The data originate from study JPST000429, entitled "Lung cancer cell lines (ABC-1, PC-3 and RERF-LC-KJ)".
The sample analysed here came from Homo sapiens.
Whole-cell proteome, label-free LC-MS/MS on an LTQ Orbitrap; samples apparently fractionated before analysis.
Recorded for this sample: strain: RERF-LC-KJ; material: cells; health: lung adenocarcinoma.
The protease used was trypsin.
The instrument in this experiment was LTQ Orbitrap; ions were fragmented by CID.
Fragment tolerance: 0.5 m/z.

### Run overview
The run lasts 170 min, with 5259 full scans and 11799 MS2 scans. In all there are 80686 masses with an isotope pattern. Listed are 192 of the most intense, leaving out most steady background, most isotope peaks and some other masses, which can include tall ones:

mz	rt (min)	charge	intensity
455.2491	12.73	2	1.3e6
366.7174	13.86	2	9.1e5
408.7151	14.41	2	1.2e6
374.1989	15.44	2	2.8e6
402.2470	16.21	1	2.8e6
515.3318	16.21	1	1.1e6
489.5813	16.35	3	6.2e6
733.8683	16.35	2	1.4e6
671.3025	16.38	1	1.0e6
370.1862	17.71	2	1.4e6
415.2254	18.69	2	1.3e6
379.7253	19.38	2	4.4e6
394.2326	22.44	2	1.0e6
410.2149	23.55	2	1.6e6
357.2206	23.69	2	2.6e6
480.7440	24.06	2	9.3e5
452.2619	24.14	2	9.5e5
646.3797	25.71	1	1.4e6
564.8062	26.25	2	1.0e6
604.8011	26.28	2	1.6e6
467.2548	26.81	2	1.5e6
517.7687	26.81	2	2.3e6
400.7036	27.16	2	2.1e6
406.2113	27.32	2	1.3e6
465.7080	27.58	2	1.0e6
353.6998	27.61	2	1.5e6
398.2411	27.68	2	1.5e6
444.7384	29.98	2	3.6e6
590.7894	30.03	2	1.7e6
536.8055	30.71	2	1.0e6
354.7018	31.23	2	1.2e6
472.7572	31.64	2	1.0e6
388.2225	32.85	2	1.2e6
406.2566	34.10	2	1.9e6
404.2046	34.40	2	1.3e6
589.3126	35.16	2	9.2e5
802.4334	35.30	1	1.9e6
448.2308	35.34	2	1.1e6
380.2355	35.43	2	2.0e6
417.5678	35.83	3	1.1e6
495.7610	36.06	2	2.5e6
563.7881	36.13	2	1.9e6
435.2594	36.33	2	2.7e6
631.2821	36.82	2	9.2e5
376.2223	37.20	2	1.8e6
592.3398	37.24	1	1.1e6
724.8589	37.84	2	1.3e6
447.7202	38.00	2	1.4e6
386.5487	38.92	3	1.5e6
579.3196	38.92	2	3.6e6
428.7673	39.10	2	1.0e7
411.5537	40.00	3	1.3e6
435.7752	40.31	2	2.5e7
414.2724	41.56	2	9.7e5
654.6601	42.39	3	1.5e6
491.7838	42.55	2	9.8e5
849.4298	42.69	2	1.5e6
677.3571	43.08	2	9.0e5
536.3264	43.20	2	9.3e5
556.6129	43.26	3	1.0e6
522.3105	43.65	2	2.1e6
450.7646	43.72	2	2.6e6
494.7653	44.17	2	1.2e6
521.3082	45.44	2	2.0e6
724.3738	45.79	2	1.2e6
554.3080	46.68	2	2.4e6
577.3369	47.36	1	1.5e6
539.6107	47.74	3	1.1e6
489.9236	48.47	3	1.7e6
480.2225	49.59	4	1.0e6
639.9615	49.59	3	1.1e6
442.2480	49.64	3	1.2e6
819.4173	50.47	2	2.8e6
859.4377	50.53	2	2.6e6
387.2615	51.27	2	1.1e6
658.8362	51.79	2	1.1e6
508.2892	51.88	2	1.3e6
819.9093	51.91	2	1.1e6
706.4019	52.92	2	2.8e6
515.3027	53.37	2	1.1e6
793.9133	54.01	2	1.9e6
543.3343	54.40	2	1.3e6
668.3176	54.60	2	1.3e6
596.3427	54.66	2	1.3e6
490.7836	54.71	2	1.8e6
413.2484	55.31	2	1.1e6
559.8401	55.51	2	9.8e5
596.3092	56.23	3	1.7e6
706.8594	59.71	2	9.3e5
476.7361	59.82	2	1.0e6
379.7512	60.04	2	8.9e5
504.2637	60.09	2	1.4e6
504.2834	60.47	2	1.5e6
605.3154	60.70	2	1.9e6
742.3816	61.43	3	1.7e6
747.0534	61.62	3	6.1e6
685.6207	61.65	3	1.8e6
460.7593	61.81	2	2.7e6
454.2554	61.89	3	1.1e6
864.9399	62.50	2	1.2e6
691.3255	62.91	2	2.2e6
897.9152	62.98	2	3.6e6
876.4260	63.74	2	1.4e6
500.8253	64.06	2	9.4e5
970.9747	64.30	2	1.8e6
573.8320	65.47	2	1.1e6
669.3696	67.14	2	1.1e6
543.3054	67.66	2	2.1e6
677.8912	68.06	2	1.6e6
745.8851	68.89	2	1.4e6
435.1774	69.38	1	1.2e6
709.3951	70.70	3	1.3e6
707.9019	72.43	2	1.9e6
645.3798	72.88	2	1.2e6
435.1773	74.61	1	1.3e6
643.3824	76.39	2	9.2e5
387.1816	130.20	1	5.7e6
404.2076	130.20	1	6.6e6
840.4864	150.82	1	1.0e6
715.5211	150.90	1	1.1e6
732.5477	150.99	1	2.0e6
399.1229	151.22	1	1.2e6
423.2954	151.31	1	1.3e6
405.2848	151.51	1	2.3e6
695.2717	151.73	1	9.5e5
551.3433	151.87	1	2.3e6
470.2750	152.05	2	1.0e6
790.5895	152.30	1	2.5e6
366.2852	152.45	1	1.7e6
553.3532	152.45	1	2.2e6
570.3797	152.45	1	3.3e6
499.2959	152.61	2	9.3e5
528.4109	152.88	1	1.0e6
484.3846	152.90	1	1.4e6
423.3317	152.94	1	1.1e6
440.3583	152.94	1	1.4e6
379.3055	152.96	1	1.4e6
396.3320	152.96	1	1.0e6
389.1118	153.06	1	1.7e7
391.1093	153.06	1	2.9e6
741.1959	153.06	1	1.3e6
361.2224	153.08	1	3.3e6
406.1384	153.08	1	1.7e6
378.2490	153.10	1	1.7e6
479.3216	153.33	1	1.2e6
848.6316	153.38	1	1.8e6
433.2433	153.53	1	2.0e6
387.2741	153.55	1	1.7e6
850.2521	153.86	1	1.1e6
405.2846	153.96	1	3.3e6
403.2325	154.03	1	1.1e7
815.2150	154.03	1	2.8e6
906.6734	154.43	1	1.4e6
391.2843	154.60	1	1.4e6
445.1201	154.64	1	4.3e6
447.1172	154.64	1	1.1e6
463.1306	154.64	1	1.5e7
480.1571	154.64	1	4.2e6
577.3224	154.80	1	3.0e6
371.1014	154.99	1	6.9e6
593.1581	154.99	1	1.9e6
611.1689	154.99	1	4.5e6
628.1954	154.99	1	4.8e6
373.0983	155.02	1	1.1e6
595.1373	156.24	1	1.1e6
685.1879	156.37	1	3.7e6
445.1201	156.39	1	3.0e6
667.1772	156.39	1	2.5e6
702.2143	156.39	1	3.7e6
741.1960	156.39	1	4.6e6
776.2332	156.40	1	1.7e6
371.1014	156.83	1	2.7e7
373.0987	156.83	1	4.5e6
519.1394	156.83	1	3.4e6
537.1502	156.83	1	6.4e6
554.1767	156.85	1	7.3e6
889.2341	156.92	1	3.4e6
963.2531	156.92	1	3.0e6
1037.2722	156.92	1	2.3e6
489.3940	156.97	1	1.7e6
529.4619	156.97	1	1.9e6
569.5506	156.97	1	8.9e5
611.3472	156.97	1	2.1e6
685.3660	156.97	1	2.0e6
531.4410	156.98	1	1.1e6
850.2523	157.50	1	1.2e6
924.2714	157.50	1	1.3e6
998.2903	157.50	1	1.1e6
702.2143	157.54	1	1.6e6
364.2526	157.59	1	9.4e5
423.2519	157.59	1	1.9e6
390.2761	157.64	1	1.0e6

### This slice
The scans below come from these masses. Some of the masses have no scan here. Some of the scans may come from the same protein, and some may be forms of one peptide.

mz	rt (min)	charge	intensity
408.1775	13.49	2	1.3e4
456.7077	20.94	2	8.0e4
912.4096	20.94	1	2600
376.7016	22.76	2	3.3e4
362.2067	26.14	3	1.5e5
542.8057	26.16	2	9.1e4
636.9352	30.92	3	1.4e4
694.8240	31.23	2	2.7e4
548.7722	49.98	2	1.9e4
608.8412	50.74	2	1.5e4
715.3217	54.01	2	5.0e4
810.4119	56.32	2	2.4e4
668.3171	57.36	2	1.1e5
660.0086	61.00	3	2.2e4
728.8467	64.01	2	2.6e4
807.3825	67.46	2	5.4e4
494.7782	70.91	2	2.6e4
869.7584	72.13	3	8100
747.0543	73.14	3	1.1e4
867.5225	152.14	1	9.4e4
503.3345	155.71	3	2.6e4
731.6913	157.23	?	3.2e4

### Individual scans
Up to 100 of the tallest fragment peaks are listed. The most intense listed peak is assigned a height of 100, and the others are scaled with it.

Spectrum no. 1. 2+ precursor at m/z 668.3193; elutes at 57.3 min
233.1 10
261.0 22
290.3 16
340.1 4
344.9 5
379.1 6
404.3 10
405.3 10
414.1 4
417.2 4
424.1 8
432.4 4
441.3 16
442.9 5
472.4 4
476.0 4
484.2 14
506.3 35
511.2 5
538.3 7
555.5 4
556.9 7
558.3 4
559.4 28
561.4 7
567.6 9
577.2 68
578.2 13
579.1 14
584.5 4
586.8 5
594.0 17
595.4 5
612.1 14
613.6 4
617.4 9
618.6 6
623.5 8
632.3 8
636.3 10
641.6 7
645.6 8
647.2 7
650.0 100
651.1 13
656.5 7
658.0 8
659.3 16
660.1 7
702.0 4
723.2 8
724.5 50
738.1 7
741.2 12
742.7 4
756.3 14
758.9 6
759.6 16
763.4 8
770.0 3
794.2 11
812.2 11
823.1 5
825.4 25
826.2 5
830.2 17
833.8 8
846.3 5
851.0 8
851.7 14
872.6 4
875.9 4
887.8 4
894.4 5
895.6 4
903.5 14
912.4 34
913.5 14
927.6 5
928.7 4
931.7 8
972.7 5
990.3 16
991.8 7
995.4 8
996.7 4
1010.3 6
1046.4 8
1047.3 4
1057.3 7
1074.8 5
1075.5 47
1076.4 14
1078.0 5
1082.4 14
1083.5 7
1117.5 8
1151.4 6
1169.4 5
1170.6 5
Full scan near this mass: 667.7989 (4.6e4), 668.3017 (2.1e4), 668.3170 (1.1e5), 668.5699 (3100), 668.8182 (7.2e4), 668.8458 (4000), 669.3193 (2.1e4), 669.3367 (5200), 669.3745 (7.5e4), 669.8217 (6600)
Top hit: LFYSTFATDDR 0.99
Source protein: Enoyl-CoA hydratase, mitochondrial (ECHS1, P30084)
Assignments: a_2+ at 233.1, b_2+ at 261.0, y_2+ at 290.3, b_3+ at 424.1, y_4+ at 506.3, b_4+ at 511.2, y_5+ at 577.2, y_5+ M+1 at 578.2, y_10++ or b_5+ at 612.1, parent-H2O++ at 659.3, y_6+ at 724.5, b_6-H2O+ at 741.2, b_6+ at 759.6, y_7+ at 825.4, y_7+ M+1 at 826.2, y_8-H2O+ at 894.4, a_8+ at 903.5, y_8+ at 912.4, b_9+ at 1046.4, b_9+ M+1 at 1047.3, y_9+ at 1075.5, y_9+ M+1 at 1076.4

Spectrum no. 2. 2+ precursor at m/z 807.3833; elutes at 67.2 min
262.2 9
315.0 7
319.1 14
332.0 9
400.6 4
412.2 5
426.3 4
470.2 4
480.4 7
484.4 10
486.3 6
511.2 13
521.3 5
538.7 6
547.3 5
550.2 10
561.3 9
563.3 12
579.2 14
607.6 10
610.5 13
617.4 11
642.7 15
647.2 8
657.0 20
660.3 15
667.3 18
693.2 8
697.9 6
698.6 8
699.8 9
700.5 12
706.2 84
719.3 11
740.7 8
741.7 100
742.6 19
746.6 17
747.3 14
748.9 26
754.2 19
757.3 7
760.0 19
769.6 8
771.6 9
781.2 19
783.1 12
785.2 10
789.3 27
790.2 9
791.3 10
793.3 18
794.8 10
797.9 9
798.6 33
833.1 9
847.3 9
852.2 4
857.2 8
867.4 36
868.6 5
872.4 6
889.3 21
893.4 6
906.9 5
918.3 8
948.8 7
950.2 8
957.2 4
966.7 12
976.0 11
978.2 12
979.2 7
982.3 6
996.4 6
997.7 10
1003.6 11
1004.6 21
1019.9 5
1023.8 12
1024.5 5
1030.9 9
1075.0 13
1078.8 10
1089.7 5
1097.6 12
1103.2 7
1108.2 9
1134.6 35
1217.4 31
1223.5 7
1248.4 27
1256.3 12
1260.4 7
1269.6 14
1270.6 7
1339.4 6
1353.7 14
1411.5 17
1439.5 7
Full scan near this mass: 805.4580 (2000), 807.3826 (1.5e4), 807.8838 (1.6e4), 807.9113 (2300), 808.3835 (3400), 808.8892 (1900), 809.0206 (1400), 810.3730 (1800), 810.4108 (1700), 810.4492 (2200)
Top hit: AVPEAAAM(+15.99)DYVGGYAL 0.90
Source protein: Oxaloacetate tautomerase FAHD1, mitochondrial (FAHD1, Q6P587)
Assignments: y_5+ at 480.4, a_6+ at 511.2, b_6-H2O+ at 521.3, y_6+ at 579.2, b_8+ at 757.3, parent-H2O++ at 798.6, y_8+ at 857.2, b_9+ at 872.4, b_11+ at 1134.6, y_12+ at 1217.4, b_13+ at 1248.4, b_14+ at 1411.5

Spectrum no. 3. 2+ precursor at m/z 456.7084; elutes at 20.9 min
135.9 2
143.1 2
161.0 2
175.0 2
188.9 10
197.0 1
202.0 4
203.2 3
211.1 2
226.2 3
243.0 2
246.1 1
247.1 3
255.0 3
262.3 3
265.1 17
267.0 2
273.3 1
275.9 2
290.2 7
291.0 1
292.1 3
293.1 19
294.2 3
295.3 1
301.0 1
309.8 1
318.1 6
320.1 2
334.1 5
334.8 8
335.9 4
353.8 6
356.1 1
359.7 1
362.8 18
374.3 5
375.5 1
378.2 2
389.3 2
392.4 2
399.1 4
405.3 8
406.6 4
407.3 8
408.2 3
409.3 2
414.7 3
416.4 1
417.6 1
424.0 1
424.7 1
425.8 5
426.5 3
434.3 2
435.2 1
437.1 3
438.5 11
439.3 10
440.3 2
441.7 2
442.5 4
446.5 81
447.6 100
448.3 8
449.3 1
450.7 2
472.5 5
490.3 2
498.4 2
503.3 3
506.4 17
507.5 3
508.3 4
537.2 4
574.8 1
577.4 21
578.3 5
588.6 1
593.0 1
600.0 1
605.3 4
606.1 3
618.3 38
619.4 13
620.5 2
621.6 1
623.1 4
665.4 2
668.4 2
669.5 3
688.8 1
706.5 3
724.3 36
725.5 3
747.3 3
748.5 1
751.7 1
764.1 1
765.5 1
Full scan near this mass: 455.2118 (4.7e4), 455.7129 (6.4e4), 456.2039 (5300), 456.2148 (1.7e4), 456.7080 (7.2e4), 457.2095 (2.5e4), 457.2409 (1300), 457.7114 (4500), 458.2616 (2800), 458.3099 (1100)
Against scan 1, this peptide measures about 423.22 Da lighter. Recurring here: scan 1's y_2+, y_4+, y_5+ and y_6+.
Top hit: STFATDDR 0.99
Source protein: Enoyl-CoA hydratase, mitochondrial (ECHS1, P30084)
Assignments: y_2+ at 290.2, y_6++ at 362.8, b_4-H2O+ at 389.3, y_3+ at 405.3, b_4+ at 407.3, b_4+ M+1 at 408.2, parent-H2O++ at 447.6, b_5-H2O+ at 490.3, y_4+ at 506.4, y_4+ M+1 at 507.5, b_5+ at 508.3, y_5+ at 577.4, y_5+ M+1 at 578.3, b_6-H2O+ at 605.3, y_6-H2O+ at 706.5, y_6+ at 724.3, y_6+ M+1 at 725.5

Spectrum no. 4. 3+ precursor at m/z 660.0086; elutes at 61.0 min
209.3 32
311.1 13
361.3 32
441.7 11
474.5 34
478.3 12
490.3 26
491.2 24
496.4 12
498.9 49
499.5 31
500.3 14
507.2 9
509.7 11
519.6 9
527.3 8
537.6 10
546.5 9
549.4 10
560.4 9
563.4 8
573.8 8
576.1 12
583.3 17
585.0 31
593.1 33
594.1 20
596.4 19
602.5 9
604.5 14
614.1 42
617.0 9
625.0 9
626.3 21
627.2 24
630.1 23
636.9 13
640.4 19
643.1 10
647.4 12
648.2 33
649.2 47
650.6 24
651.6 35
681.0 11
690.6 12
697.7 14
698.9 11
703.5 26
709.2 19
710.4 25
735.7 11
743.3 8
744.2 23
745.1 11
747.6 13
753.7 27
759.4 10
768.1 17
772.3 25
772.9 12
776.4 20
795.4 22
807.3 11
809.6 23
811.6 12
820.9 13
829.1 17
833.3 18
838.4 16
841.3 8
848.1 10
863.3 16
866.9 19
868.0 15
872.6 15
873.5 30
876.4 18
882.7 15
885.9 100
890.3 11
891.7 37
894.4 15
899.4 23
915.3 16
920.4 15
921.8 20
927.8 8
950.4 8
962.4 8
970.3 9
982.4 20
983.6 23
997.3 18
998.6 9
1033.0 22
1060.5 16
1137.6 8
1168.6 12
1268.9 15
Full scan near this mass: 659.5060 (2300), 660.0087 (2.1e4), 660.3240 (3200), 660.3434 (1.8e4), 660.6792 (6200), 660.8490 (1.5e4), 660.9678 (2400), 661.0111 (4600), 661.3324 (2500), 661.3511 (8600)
Top hit: HALNFGIGGDGTQHVLWR 0.99
Source protein: Platelet-activating factor acetylhydrolase IB subunit alpha1 (PAFAH1B3, Q15102)
Assignments: b_2+ at 209.3, y_2+ at 361.3, y_3+ at 474.5, y_8++ at 498.9, b_5+ at 583.3, y_10++ at 585.0, b_6+ at 640.4, b_14++ at 703.5, y_5+ at 710.4, y_14++ at 772.3, b_16++ at 809.6, y_15++ at 829.1, y_6+ at 838.4, y_16++ at 885.9

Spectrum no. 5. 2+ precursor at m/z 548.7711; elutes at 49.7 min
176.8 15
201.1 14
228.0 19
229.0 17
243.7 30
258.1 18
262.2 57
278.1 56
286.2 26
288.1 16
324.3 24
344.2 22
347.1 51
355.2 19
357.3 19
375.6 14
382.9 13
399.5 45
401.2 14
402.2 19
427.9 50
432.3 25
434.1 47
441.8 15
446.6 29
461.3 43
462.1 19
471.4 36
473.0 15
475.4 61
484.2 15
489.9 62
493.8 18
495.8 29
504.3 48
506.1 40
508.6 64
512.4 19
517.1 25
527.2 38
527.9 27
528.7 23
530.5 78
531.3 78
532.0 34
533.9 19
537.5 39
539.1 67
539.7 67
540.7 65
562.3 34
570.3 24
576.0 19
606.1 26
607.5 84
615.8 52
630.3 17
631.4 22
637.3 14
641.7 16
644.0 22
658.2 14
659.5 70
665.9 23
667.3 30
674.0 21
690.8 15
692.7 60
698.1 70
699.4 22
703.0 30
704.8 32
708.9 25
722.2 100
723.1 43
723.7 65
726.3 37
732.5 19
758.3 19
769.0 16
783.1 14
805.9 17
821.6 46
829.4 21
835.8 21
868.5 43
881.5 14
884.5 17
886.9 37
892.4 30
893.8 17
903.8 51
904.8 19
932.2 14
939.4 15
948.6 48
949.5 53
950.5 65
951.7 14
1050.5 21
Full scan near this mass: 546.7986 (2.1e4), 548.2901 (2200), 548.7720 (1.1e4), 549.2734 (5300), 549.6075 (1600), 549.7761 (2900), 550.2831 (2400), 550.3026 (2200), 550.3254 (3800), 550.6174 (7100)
Top hit: FGGLDM(+15.99)LAEK 0.99
Source protein: Acidic leucine-rich nuclear phosphoprotein 32 family member B (ANP32B, Q92688)
Assignments: b_3+ at 262.2, y_3+ at 347.1, b_4-H2O+ at 357.3, y_9++ at 475.4, parent-H2O++ at 539.7, y_5+ at 607.5, b_6+ at 637.3, y_6+ at 722.2, y_6+ M+1 at 723.1, b_8+ at 821.6, y_8+ at 892.4, y_9+ at 949.5, b_9+ at 950.5

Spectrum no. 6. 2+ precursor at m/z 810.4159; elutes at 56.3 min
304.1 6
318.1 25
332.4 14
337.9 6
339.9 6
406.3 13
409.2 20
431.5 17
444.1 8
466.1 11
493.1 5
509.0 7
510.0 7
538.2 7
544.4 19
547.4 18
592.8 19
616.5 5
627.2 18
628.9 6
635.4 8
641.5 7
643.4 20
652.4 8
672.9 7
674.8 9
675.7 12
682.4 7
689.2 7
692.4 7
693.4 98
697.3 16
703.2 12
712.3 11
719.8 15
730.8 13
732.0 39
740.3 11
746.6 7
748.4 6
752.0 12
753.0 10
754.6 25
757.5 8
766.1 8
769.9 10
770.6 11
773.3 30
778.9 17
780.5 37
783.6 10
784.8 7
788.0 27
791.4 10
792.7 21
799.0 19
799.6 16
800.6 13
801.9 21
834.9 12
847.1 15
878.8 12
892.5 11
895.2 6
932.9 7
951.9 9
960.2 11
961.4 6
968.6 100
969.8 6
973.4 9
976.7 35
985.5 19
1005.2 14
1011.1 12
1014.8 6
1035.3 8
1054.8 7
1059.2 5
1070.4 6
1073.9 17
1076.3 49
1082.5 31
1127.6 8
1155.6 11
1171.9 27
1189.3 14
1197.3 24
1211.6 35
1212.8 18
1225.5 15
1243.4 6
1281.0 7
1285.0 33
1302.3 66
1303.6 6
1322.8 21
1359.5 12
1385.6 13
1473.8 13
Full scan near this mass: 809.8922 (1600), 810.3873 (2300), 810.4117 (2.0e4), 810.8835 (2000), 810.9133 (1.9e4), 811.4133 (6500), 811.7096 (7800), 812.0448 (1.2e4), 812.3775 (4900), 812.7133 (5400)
Top hit: AYC[+71.0371]ENPDIVLIGNK 0.90
Source protein: Ras-related protein Rab-27B (RAB27B, O00194)
Assignments: y_3+ at 318.1, b_3+ at 409.2, b_4+ at 538.2, y_5+ at 544.4, b_5-NH3+ at 635.4, y_6+ at 643.4, b_5+ at 652.4, y_12++ at 693.4, y_9+ at 968.6, y_9+ M+1 at 969.8, b_9+ at 1076.3, y_10+ at 1082.5, b_10+ at 1189.3, y_11+ at 1211.6, b_11+ at 1302.3, b_12+ at 1359.5, y_12+ at 1385.6, b_13+ at 1473.8

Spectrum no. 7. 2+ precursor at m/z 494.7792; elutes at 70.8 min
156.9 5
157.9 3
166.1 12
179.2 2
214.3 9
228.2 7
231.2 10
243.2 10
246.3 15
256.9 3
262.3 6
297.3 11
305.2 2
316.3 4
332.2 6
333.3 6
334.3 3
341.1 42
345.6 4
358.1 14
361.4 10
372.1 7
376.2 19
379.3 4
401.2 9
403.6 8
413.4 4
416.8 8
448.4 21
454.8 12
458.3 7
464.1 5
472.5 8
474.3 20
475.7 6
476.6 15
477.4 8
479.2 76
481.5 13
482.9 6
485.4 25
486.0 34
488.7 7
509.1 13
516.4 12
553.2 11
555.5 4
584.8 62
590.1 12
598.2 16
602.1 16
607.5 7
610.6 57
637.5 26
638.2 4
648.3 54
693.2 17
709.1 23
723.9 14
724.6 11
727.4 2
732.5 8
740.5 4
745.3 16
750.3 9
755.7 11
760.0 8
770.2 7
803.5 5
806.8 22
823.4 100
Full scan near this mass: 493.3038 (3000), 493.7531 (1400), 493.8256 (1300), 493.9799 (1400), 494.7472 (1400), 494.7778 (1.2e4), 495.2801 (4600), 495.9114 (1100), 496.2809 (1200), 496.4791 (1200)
Top hit: LNIPATNVF 0.95
Source protein: Phosphoserine phosphatase (PSPH, P78330)
Assignments: y_1+ at 166.1, b_2+ at 228.2, b_3+ at 341.1, y_3+ at 379.3, parent-H2O++ at 486.0, b_5+ at 509.1, y_6+ at 648.3, b_8+ at 823.4

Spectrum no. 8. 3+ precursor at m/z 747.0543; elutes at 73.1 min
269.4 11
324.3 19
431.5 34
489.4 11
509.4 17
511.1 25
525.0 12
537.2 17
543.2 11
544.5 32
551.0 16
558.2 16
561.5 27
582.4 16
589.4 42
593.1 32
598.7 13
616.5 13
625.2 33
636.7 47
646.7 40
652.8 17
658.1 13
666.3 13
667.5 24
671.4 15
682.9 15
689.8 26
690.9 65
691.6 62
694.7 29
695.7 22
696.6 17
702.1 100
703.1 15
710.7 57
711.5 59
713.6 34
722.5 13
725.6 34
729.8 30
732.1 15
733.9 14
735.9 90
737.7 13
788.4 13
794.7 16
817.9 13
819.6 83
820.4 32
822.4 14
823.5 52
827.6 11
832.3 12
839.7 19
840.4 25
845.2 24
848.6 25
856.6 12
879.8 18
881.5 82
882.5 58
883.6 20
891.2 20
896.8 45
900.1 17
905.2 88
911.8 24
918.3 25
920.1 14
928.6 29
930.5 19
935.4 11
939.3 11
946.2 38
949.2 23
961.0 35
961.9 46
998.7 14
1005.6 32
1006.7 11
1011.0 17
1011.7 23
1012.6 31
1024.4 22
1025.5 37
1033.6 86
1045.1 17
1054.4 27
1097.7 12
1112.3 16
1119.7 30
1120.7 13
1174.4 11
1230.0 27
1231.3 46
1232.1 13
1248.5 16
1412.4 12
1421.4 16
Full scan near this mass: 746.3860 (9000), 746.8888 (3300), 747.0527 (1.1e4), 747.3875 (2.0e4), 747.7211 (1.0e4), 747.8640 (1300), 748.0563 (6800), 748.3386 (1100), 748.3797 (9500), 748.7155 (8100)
Top hit: no peptide assigned

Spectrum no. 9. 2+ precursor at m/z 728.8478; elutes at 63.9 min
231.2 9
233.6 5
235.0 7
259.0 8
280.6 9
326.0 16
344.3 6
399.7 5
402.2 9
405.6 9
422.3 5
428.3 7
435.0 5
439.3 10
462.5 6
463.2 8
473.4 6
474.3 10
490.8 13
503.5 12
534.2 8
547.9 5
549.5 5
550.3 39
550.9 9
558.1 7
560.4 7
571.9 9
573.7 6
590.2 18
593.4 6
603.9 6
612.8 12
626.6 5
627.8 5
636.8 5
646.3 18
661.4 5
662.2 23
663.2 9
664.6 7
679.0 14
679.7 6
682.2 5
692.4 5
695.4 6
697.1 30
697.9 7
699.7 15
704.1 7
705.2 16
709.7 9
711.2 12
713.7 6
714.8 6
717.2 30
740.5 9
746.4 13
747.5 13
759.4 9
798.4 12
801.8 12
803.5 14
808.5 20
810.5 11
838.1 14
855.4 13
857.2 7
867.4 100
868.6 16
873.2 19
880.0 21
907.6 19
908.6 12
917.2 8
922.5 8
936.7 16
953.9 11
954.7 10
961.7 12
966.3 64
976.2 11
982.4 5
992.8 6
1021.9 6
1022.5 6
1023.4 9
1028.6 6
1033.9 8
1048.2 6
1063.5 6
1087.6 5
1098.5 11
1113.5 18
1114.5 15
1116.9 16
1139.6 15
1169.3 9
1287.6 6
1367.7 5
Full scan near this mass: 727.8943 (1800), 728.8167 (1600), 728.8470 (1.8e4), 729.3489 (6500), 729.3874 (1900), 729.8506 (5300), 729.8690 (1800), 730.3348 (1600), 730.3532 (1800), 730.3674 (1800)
Top hit: VDEFVGM(+15.99)LDM(+15.99)LR 0.99
Source protein: Biogenesis of lysosome-related organelles complex 1 subunit 4 (BLOC1S4, Q9NUP1)
Assignments: b_3+ at 344.3, a_4+ at 463.2, b_4-H2O+ at 473.4, y_4+ at 550.3, b_5+ at 590.2, y_6+ at 810.5, y_7+ at 867.4, y_7+ M+1 at 868.6, y_8+ at 966.3, b_9+ at 1022.5, y_9+ at 1113.5, y_9+ M+1 at 1114.5

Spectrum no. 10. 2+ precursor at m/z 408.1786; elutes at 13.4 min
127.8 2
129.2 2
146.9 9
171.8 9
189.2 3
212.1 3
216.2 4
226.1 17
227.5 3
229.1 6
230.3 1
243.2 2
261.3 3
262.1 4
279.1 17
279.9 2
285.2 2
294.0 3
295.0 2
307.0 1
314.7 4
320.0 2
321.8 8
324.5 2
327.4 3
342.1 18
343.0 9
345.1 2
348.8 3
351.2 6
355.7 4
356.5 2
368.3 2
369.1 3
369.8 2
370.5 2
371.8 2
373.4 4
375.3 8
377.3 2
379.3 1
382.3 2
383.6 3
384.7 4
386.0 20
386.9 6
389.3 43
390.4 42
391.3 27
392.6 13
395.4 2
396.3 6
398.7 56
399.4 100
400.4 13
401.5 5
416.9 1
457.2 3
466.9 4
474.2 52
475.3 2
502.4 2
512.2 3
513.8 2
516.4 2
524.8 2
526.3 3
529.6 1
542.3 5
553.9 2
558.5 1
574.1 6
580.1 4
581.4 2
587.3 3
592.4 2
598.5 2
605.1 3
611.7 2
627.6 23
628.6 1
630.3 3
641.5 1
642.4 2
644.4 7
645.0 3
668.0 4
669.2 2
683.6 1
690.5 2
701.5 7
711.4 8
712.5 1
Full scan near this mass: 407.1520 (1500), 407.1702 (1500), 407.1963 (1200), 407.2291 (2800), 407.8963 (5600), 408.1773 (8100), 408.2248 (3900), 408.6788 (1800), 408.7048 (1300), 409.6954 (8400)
Top hit: NGGLGHM(+15.99)N 0.99
Source protein: Thioredoxin-dependent peroxide reductase, mitochondrial (PRDX3, P30048)
Assignments: b_2+ at 171.8, b_3-NH3+ at 212.1, b_3+ at 229.1, y_2-H2O+ at 262.1, b_4+ at 342.1, parent-H2O++ at 399.4, y_4-NH3+ at 457.2, y_4+ at 474.2, y_4+ M+1 at 475.3, y_5+ at 587.3, y_6+ at 644.4

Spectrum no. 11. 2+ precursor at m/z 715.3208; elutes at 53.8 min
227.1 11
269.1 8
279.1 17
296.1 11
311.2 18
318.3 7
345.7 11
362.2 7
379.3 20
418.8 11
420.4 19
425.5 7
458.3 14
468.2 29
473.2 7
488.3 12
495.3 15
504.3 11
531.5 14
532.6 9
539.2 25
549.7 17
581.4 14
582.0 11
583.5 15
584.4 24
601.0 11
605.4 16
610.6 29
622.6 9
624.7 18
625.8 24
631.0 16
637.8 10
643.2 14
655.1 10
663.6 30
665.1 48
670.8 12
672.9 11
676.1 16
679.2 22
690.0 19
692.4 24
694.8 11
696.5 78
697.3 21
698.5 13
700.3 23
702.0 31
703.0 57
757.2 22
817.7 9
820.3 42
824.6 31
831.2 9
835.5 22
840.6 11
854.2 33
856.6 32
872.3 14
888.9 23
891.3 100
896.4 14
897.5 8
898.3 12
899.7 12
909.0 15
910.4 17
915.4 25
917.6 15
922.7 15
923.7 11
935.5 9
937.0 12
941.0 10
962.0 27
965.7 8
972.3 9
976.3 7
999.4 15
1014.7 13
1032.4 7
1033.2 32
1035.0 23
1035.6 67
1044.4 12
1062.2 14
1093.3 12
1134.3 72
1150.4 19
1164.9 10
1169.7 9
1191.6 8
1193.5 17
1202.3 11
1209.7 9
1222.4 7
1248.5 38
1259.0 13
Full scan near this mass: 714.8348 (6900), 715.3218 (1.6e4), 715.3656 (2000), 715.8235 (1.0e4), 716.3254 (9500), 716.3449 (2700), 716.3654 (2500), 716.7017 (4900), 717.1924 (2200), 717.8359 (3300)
Compared with scan 2, the neutral mass is about 184.12 Da lighter. Shared peaks include scan 2's b_8+, b_9+, b_11+ and b_13+. Shifted by that mass: that scan's y_5+ to 296.1 (y_3+ here), y_12+ to 1033.2 (y_10+ here).
Top hit: AVPEAAAM(+15.99)DYVGGY 0.99
Source protein: Oxaloacetate tautomerase FAHD1, mitochondrial (FAHD1, Q6P587)
Assignments: y_3+ at 296.1, b_4-H2O+ at 379.3, b_5+ at 468.2, b_6+ at 539.2, b_8+ at 757.2, y_7+ at 820.3, b_9-H2O+ at 854.2, b_9+ at 872.3, y_8+ at 891.3, y_10+ at 1033.2, b_11+ at 1134.3, b_12+ at 1191.6, b_13+ at 1248.5

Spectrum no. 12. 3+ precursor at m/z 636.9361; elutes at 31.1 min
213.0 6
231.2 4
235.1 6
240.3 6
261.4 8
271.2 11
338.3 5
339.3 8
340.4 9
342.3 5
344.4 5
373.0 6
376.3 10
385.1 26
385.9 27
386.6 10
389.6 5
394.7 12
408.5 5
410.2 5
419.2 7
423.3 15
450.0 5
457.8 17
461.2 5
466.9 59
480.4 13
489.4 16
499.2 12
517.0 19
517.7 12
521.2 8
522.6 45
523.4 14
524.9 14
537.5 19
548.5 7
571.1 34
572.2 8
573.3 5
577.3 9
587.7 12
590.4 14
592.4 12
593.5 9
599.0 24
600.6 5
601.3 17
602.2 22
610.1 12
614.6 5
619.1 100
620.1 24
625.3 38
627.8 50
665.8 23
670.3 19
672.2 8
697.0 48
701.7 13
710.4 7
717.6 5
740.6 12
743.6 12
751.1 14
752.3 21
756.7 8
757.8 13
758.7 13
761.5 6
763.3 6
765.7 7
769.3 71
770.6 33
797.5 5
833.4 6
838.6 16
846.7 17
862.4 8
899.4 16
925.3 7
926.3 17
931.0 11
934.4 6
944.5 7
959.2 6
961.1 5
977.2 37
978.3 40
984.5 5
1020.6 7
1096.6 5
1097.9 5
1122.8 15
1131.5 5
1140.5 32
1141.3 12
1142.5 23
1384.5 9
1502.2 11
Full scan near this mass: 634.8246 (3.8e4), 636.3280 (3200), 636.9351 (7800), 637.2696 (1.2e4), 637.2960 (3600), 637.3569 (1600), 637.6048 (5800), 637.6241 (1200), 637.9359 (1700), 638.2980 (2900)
Top hit: none found

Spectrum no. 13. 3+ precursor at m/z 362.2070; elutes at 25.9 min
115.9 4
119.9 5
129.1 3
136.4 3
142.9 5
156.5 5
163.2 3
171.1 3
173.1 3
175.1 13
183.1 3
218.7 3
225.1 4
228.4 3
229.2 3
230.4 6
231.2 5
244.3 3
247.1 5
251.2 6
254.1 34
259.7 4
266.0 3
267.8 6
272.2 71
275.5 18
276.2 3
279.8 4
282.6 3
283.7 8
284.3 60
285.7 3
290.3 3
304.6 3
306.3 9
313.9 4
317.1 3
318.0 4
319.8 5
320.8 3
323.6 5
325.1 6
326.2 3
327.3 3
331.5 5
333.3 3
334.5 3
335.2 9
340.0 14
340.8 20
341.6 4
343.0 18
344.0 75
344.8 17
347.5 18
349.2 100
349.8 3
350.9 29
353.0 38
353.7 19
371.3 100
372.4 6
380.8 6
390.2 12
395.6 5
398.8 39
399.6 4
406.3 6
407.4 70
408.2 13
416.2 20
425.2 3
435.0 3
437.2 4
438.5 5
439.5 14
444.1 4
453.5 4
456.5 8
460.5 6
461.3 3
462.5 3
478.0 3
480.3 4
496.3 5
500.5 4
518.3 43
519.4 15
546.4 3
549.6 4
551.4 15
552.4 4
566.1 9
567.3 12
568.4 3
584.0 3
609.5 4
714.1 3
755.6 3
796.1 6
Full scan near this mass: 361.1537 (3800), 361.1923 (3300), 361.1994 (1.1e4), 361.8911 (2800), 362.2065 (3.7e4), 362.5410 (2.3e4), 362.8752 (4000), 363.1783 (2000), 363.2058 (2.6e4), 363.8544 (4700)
Top hit: RPANQFVPR 0.99
Source protein: Casein kinase II subunit beta (CSNK2B, P67870)
Assignments: y_1+ at 175.1, b_2+ at 254.1, y_2+ at 272.2, b_5-H2O++ or b_5-NH3++ at 275.5, b_5++ at 284.3, y_3+ at 371.3, y_3+ M+1 at 372.4, b_7++ at 407.4, y_7++ at 416.2, b_4+ at 439.5, y_4+ at 518.3, y_4+ M+1 at 519.4, b_5+ at 567.3, b_5+ M+1 at 568.4

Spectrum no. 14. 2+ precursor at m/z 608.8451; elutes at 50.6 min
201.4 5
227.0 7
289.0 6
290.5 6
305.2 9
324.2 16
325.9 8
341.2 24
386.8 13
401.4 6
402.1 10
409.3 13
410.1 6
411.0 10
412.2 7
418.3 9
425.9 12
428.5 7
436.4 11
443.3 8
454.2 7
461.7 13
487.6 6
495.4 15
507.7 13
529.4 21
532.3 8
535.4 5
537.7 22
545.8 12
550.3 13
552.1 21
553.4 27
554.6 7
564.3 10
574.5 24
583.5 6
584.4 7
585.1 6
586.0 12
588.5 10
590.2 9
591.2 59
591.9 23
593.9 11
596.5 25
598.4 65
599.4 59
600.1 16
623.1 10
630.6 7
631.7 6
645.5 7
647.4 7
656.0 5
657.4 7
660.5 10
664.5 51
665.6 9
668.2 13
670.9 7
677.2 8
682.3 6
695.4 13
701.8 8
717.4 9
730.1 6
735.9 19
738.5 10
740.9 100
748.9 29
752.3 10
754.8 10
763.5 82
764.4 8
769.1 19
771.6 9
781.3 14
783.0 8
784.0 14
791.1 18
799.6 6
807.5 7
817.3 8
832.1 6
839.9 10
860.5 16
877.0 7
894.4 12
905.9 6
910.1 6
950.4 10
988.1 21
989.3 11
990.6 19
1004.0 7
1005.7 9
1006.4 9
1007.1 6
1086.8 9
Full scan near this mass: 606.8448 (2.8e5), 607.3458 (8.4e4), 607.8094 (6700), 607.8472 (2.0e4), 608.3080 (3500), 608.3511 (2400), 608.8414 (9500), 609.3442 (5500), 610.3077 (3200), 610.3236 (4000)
Top hit: IINIVEVM(+15.99)NR 0.99
Source protein: Autophagy-related protein 101 (ATG101, Q9BSB4)
Assignments: b_3-NH3+ at 324.2, b_3+ at 341.2, y_3-H2O+ at 418.3, b_4-H2O+ or y_3+ at 436.4, y_4+ at 535.4, b_5+ at 553.4, parent-H2O++ at 600.1, y_5-NH3+ at 647.4, y_5+ or b_6-H2O+ at 664.5, y_6+ at 763.5, y_8+ at 990.6

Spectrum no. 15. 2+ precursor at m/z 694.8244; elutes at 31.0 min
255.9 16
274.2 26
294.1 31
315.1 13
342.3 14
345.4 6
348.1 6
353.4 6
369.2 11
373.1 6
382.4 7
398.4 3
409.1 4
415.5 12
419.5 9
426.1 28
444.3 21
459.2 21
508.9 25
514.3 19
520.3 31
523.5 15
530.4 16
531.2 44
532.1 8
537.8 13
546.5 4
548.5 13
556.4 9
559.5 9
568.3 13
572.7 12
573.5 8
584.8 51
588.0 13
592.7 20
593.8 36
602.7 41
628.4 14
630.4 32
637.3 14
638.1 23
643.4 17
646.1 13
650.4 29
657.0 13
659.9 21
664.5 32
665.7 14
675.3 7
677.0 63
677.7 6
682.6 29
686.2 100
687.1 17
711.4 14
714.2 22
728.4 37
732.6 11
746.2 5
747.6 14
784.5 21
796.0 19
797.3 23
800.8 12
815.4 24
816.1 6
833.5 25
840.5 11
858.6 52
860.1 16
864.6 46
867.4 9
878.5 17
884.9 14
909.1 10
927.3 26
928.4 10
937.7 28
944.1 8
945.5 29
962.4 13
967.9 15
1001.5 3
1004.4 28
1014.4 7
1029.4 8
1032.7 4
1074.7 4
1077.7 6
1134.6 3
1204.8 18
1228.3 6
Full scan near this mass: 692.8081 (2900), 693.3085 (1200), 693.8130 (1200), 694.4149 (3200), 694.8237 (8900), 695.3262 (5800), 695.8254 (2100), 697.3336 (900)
Top hit: ALATSSGSASFDM(+15.99)K 0.99
Source protein: Pseudouridine-5'-phosphatase (PUDP, Q08623)
Assignments: y_2+ at 294.1, y_3+ at 409.1, b_5+ at 444.3, b_6+ at 531.2, b_6+ M+1 at 532.1, y_4+ at 556.4, y_12++ at 602.7, y_5+ at 643.4, b_8+ at 675.3, parent-H2O++ at 686.2, y_6+ at 714.2, b_9-H2O+ at 728.4, b_9+ at 746.2, b_10-H2O+ at 815.4, b_10+ at 833.5, y_8+ at 858.6, y_9+ at 945.5, y_10-H2O+ at 1014.4, b_12-H2O+ at 1077.7

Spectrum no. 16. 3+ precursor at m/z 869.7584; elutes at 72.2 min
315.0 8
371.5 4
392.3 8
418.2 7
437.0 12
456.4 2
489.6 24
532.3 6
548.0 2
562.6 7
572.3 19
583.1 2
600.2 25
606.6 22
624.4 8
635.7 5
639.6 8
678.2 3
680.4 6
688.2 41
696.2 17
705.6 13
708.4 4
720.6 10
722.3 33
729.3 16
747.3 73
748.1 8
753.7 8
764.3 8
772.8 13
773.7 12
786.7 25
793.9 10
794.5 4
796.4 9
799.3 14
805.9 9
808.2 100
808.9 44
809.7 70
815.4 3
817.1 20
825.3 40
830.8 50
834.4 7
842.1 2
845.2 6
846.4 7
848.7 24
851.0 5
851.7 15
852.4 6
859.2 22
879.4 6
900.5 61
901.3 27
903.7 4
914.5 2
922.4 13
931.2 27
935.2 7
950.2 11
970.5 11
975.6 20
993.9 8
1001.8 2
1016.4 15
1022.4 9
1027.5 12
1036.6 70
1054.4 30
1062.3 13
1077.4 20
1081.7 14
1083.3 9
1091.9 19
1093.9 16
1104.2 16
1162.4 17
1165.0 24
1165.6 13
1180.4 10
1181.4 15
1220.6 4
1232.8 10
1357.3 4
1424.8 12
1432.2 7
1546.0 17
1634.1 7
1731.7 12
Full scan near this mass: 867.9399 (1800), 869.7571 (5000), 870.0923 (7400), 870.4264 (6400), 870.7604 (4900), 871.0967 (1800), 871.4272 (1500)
Top hit: VYC[+71.0371]ENQPM[+15.9949]LPIGLSDIPGEAM[+15.9949]VK 0.90
Source protein: Casein kinase II subunit beta (CSNK2B, P67870)
Assignments: b_5+ at 680.4, b_11++ at 688.2, y_14++ at 722.3, y_7-H2O+ at 729.3, y_7+ at 747.3, b_13-H2O++ at 764.3, b_6+ at 808.2, b_14++ at 817.1, y_17++ at 900.5, b_16++ at 931.2, b_17-H2O++ at 970.5, y_9+ at 975.6, y_10+ at 1062.3, b_9+ at 1165.6, b_21++ at 1181.4, y_12+ at 1232.8

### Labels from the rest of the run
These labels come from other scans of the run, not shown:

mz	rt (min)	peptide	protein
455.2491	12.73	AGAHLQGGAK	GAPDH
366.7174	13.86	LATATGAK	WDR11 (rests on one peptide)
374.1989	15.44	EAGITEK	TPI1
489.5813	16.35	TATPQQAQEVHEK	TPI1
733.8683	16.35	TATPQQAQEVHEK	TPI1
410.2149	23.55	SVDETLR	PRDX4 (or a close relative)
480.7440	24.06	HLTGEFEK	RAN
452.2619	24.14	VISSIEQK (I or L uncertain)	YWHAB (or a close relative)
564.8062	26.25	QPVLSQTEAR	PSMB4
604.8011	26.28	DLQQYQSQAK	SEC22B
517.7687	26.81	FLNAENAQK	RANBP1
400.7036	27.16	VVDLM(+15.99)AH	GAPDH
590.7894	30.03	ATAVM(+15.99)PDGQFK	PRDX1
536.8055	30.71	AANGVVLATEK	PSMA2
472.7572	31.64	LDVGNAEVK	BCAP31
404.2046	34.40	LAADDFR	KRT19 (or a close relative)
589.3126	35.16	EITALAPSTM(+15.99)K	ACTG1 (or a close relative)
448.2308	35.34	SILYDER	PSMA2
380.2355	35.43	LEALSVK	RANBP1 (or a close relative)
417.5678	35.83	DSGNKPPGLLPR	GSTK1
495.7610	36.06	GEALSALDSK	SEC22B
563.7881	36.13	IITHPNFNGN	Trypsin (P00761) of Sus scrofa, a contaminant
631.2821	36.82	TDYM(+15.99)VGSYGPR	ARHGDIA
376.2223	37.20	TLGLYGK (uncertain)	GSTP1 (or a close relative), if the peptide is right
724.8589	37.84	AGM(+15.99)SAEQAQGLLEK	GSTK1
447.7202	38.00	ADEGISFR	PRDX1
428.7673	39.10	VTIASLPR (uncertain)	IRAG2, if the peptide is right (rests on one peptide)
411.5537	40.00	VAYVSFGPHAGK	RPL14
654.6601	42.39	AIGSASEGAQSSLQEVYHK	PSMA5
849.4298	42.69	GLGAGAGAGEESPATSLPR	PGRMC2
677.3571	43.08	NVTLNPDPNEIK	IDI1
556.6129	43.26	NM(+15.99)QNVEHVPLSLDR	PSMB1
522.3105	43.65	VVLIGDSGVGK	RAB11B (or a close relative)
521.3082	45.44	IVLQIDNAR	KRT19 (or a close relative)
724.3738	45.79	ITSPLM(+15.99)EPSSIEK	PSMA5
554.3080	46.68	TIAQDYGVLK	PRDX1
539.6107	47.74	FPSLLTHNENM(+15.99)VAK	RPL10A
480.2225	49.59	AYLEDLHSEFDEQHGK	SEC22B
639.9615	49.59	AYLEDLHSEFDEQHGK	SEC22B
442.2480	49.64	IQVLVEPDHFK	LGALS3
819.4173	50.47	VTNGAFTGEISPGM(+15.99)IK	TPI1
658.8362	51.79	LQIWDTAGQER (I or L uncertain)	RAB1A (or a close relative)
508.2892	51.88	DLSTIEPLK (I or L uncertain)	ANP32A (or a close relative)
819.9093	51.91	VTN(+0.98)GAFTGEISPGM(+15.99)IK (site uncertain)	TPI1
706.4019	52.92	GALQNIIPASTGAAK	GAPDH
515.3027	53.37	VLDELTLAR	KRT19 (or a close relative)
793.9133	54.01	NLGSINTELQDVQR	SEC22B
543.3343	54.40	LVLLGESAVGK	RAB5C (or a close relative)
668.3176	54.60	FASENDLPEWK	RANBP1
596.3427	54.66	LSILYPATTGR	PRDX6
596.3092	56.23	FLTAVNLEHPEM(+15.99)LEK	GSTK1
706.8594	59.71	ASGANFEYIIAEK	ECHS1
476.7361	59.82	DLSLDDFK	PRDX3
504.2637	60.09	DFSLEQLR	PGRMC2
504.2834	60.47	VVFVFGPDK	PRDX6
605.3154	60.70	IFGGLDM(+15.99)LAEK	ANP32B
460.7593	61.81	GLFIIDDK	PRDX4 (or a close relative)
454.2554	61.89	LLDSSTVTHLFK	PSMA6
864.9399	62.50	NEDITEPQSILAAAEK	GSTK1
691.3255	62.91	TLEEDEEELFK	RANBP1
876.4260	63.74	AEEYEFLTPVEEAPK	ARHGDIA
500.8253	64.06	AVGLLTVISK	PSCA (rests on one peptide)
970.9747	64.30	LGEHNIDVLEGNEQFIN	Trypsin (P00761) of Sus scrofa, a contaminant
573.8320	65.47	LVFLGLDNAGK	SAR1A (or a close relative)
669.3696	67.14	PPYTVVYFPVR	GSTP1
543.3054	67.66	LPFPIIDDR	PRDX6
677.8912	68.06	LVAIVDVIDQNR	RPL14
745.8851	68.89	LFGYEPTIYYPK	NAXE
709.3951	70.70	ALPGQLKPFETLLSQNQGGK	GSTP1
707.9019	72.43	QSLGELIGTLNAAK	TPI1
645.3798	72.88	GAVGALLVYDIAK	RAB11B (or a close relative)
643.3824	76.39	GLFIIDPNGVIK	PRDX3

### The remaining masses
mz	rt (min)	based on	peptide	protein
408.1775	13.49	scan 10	NGGLGHM(+15.99)N	PRDX3
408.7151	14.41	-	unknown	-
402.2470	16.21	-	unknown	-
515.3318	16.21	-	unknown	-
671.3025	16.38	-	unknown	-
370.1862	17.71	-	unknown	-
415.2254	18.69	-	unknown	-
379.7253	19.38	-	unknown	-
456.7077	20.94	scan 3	STFATDDR	ECHS1
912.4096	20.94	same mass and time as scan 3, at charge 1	STFATDDR	ECHS1
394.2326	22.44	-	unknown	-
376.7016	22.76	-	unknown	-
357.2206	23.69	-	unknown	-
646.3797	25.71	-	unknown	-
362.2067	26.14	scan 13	RPANQFVPR	CSNK2B
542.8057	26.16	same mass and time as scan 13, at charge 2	RPANQFVPR	CSNK2B
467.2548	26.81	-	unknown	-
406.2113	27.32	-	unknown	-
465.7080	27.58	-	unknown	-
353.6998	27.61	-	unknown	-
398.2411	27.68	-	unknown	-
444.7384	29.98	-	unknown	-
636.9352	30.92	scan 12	unknown	-
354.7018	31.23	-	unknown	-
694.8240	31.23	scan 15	ALATSSGSASFDM(+15.99)K	PUDP
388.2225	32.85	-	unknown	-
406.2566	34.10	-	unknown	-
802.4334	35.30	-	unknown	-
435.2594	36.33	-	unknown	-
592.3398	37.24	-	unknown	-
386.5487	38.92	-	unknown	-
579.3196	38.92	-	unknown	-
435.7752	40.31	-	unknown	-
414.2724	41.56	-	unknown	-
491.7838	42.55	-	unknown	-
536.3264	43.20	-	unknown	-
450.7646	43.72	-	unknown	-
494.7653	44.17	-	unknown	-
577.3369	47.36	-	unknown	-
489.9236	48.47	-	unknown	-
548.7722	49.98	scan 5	FGGLDM(+15.99)LAEK	ANP32B
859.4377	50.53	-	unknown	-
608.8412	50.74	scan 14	IINIVEVM(+15.99)NR	ATG101
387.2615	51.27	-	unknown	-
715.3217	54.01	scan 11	AVPEAAAM(+15.99)DYVGGY	FAHD1
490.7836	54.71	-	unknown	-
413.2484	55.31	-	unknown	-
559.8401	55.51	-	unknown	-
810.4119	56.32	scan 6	AYC[+71.0371]ENPDIVLIGNK	RAB27B
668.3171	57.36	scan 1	LFYSTFATDDR	ECHS1
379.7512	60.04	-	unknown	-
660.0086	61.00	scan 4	HALNFGIGGDGTQHVLWR	PAFAH1B3
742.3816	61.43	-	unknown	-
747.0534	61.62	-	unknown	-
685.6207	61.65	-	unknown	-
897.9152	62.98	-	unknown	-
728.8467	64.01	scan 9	VDEFVGM(+15.99)LDM(+15.99)LR	BLOC1S4
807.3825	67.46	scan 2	AVPEAAAM(+15.99)DYVGGYAL	FAHD1
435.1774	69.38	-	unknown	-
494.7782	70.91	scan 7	LNIPATNVF	PSPH
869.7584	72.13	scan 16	VYC[+71.0371]ENQPM[+15.9949]LPIGLSDIPGEAM[+15.9949]VK	CSNK2B
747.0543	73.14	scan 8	unknown	-
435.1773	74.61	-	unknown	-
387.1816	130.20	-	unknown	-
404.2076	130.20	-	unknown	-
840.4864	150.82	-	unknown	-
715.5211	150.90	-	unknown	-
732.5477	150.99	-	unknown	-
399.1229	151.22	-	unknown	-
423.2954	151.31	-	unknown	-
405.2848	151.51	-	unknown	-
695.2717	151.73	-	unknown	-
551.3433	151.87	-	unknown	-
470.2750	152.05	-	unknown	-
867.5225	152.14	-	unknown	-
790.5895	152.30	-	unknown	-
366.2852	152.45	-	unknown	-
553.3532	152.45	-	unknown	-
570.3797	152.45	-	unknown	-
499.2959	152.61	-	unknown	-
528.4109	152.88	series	likely an ethoxylated polymer, in a series with steps of C2H4O	-
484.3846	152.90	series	likely an ethoxylated polymer, in a series with steps of C2H4O	-
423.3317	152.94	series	likely an ethoxylated polymer, in a series with steps of C2H4O	-
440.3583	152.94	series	likely an ethoxylated polymer, in a series with steps of C2H4O	-
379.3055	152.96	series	likely an ethoxylated polymer, in a series with steps of C2H4O	-
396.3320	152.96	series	likely an ethoxylated polymer, in a series with steps of C2H4O	-
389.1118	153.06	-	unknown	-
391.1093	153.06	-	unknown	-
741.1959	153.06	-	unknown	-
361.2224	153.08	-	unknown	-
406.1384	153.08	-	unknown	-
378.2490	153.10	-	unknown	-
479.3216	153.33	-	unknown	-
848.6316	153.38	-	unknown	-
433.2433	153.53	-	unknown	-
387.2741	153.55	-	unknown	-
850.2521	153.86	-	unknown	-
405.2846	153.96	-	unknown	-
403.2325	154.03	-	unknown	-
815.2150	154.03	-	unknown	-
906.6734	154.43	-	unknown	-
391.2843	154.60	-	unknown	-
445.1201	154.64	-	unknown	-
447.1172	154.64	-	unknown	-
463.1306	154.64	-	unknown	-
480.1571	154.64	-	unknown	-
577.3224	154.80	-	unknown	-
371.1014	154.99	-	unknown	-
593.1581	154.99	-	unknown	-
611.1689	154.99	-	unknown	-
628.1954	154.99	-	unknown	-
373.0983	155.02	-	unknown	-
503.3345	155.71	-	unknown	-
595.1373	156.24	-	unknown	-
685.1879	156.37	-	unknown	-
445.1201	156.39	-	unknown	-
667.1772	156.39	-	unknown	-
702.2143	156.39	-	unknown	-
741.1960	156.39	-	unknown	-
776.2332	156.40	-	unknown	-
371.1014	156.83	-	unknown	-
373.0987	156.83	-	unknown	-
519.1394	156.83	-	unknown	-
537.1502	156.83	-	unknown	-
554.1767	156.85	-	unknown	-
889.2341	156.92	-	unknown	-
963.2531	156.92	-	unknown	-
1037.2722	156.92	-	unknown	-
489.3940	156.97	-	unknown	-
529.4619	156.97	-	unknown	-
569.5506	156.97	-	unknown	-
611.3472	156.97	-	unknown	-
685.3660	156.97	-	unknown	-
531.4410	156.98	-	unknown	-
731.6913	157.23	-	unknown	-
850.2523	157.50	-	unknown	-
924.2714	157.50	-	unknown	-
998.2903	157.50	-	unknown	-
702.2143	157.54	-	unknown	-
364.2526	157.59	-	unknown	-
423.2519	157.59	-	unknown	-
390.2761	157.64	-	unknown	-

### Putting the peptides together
- Scans 1 and 3: 2 peptides of Enoyl-CoA hydratase, mitochondrial (ECHS1, P30084). These scans cover residues 262-272 of its 290 residues.
- Scans 2 and 11: 2 peptides of Oxaloacetate tautomerase FAHD1, mitochondrial (FAHD1, Q6P587). These scans cover residues 81-96 of its 221 residues.
- Scans 13 and 16: 2 peptides of Casein kinase II subunit beta (CSNK2B, P67870). These scans cover residues 112-134 and 178-186 of its 215 residues.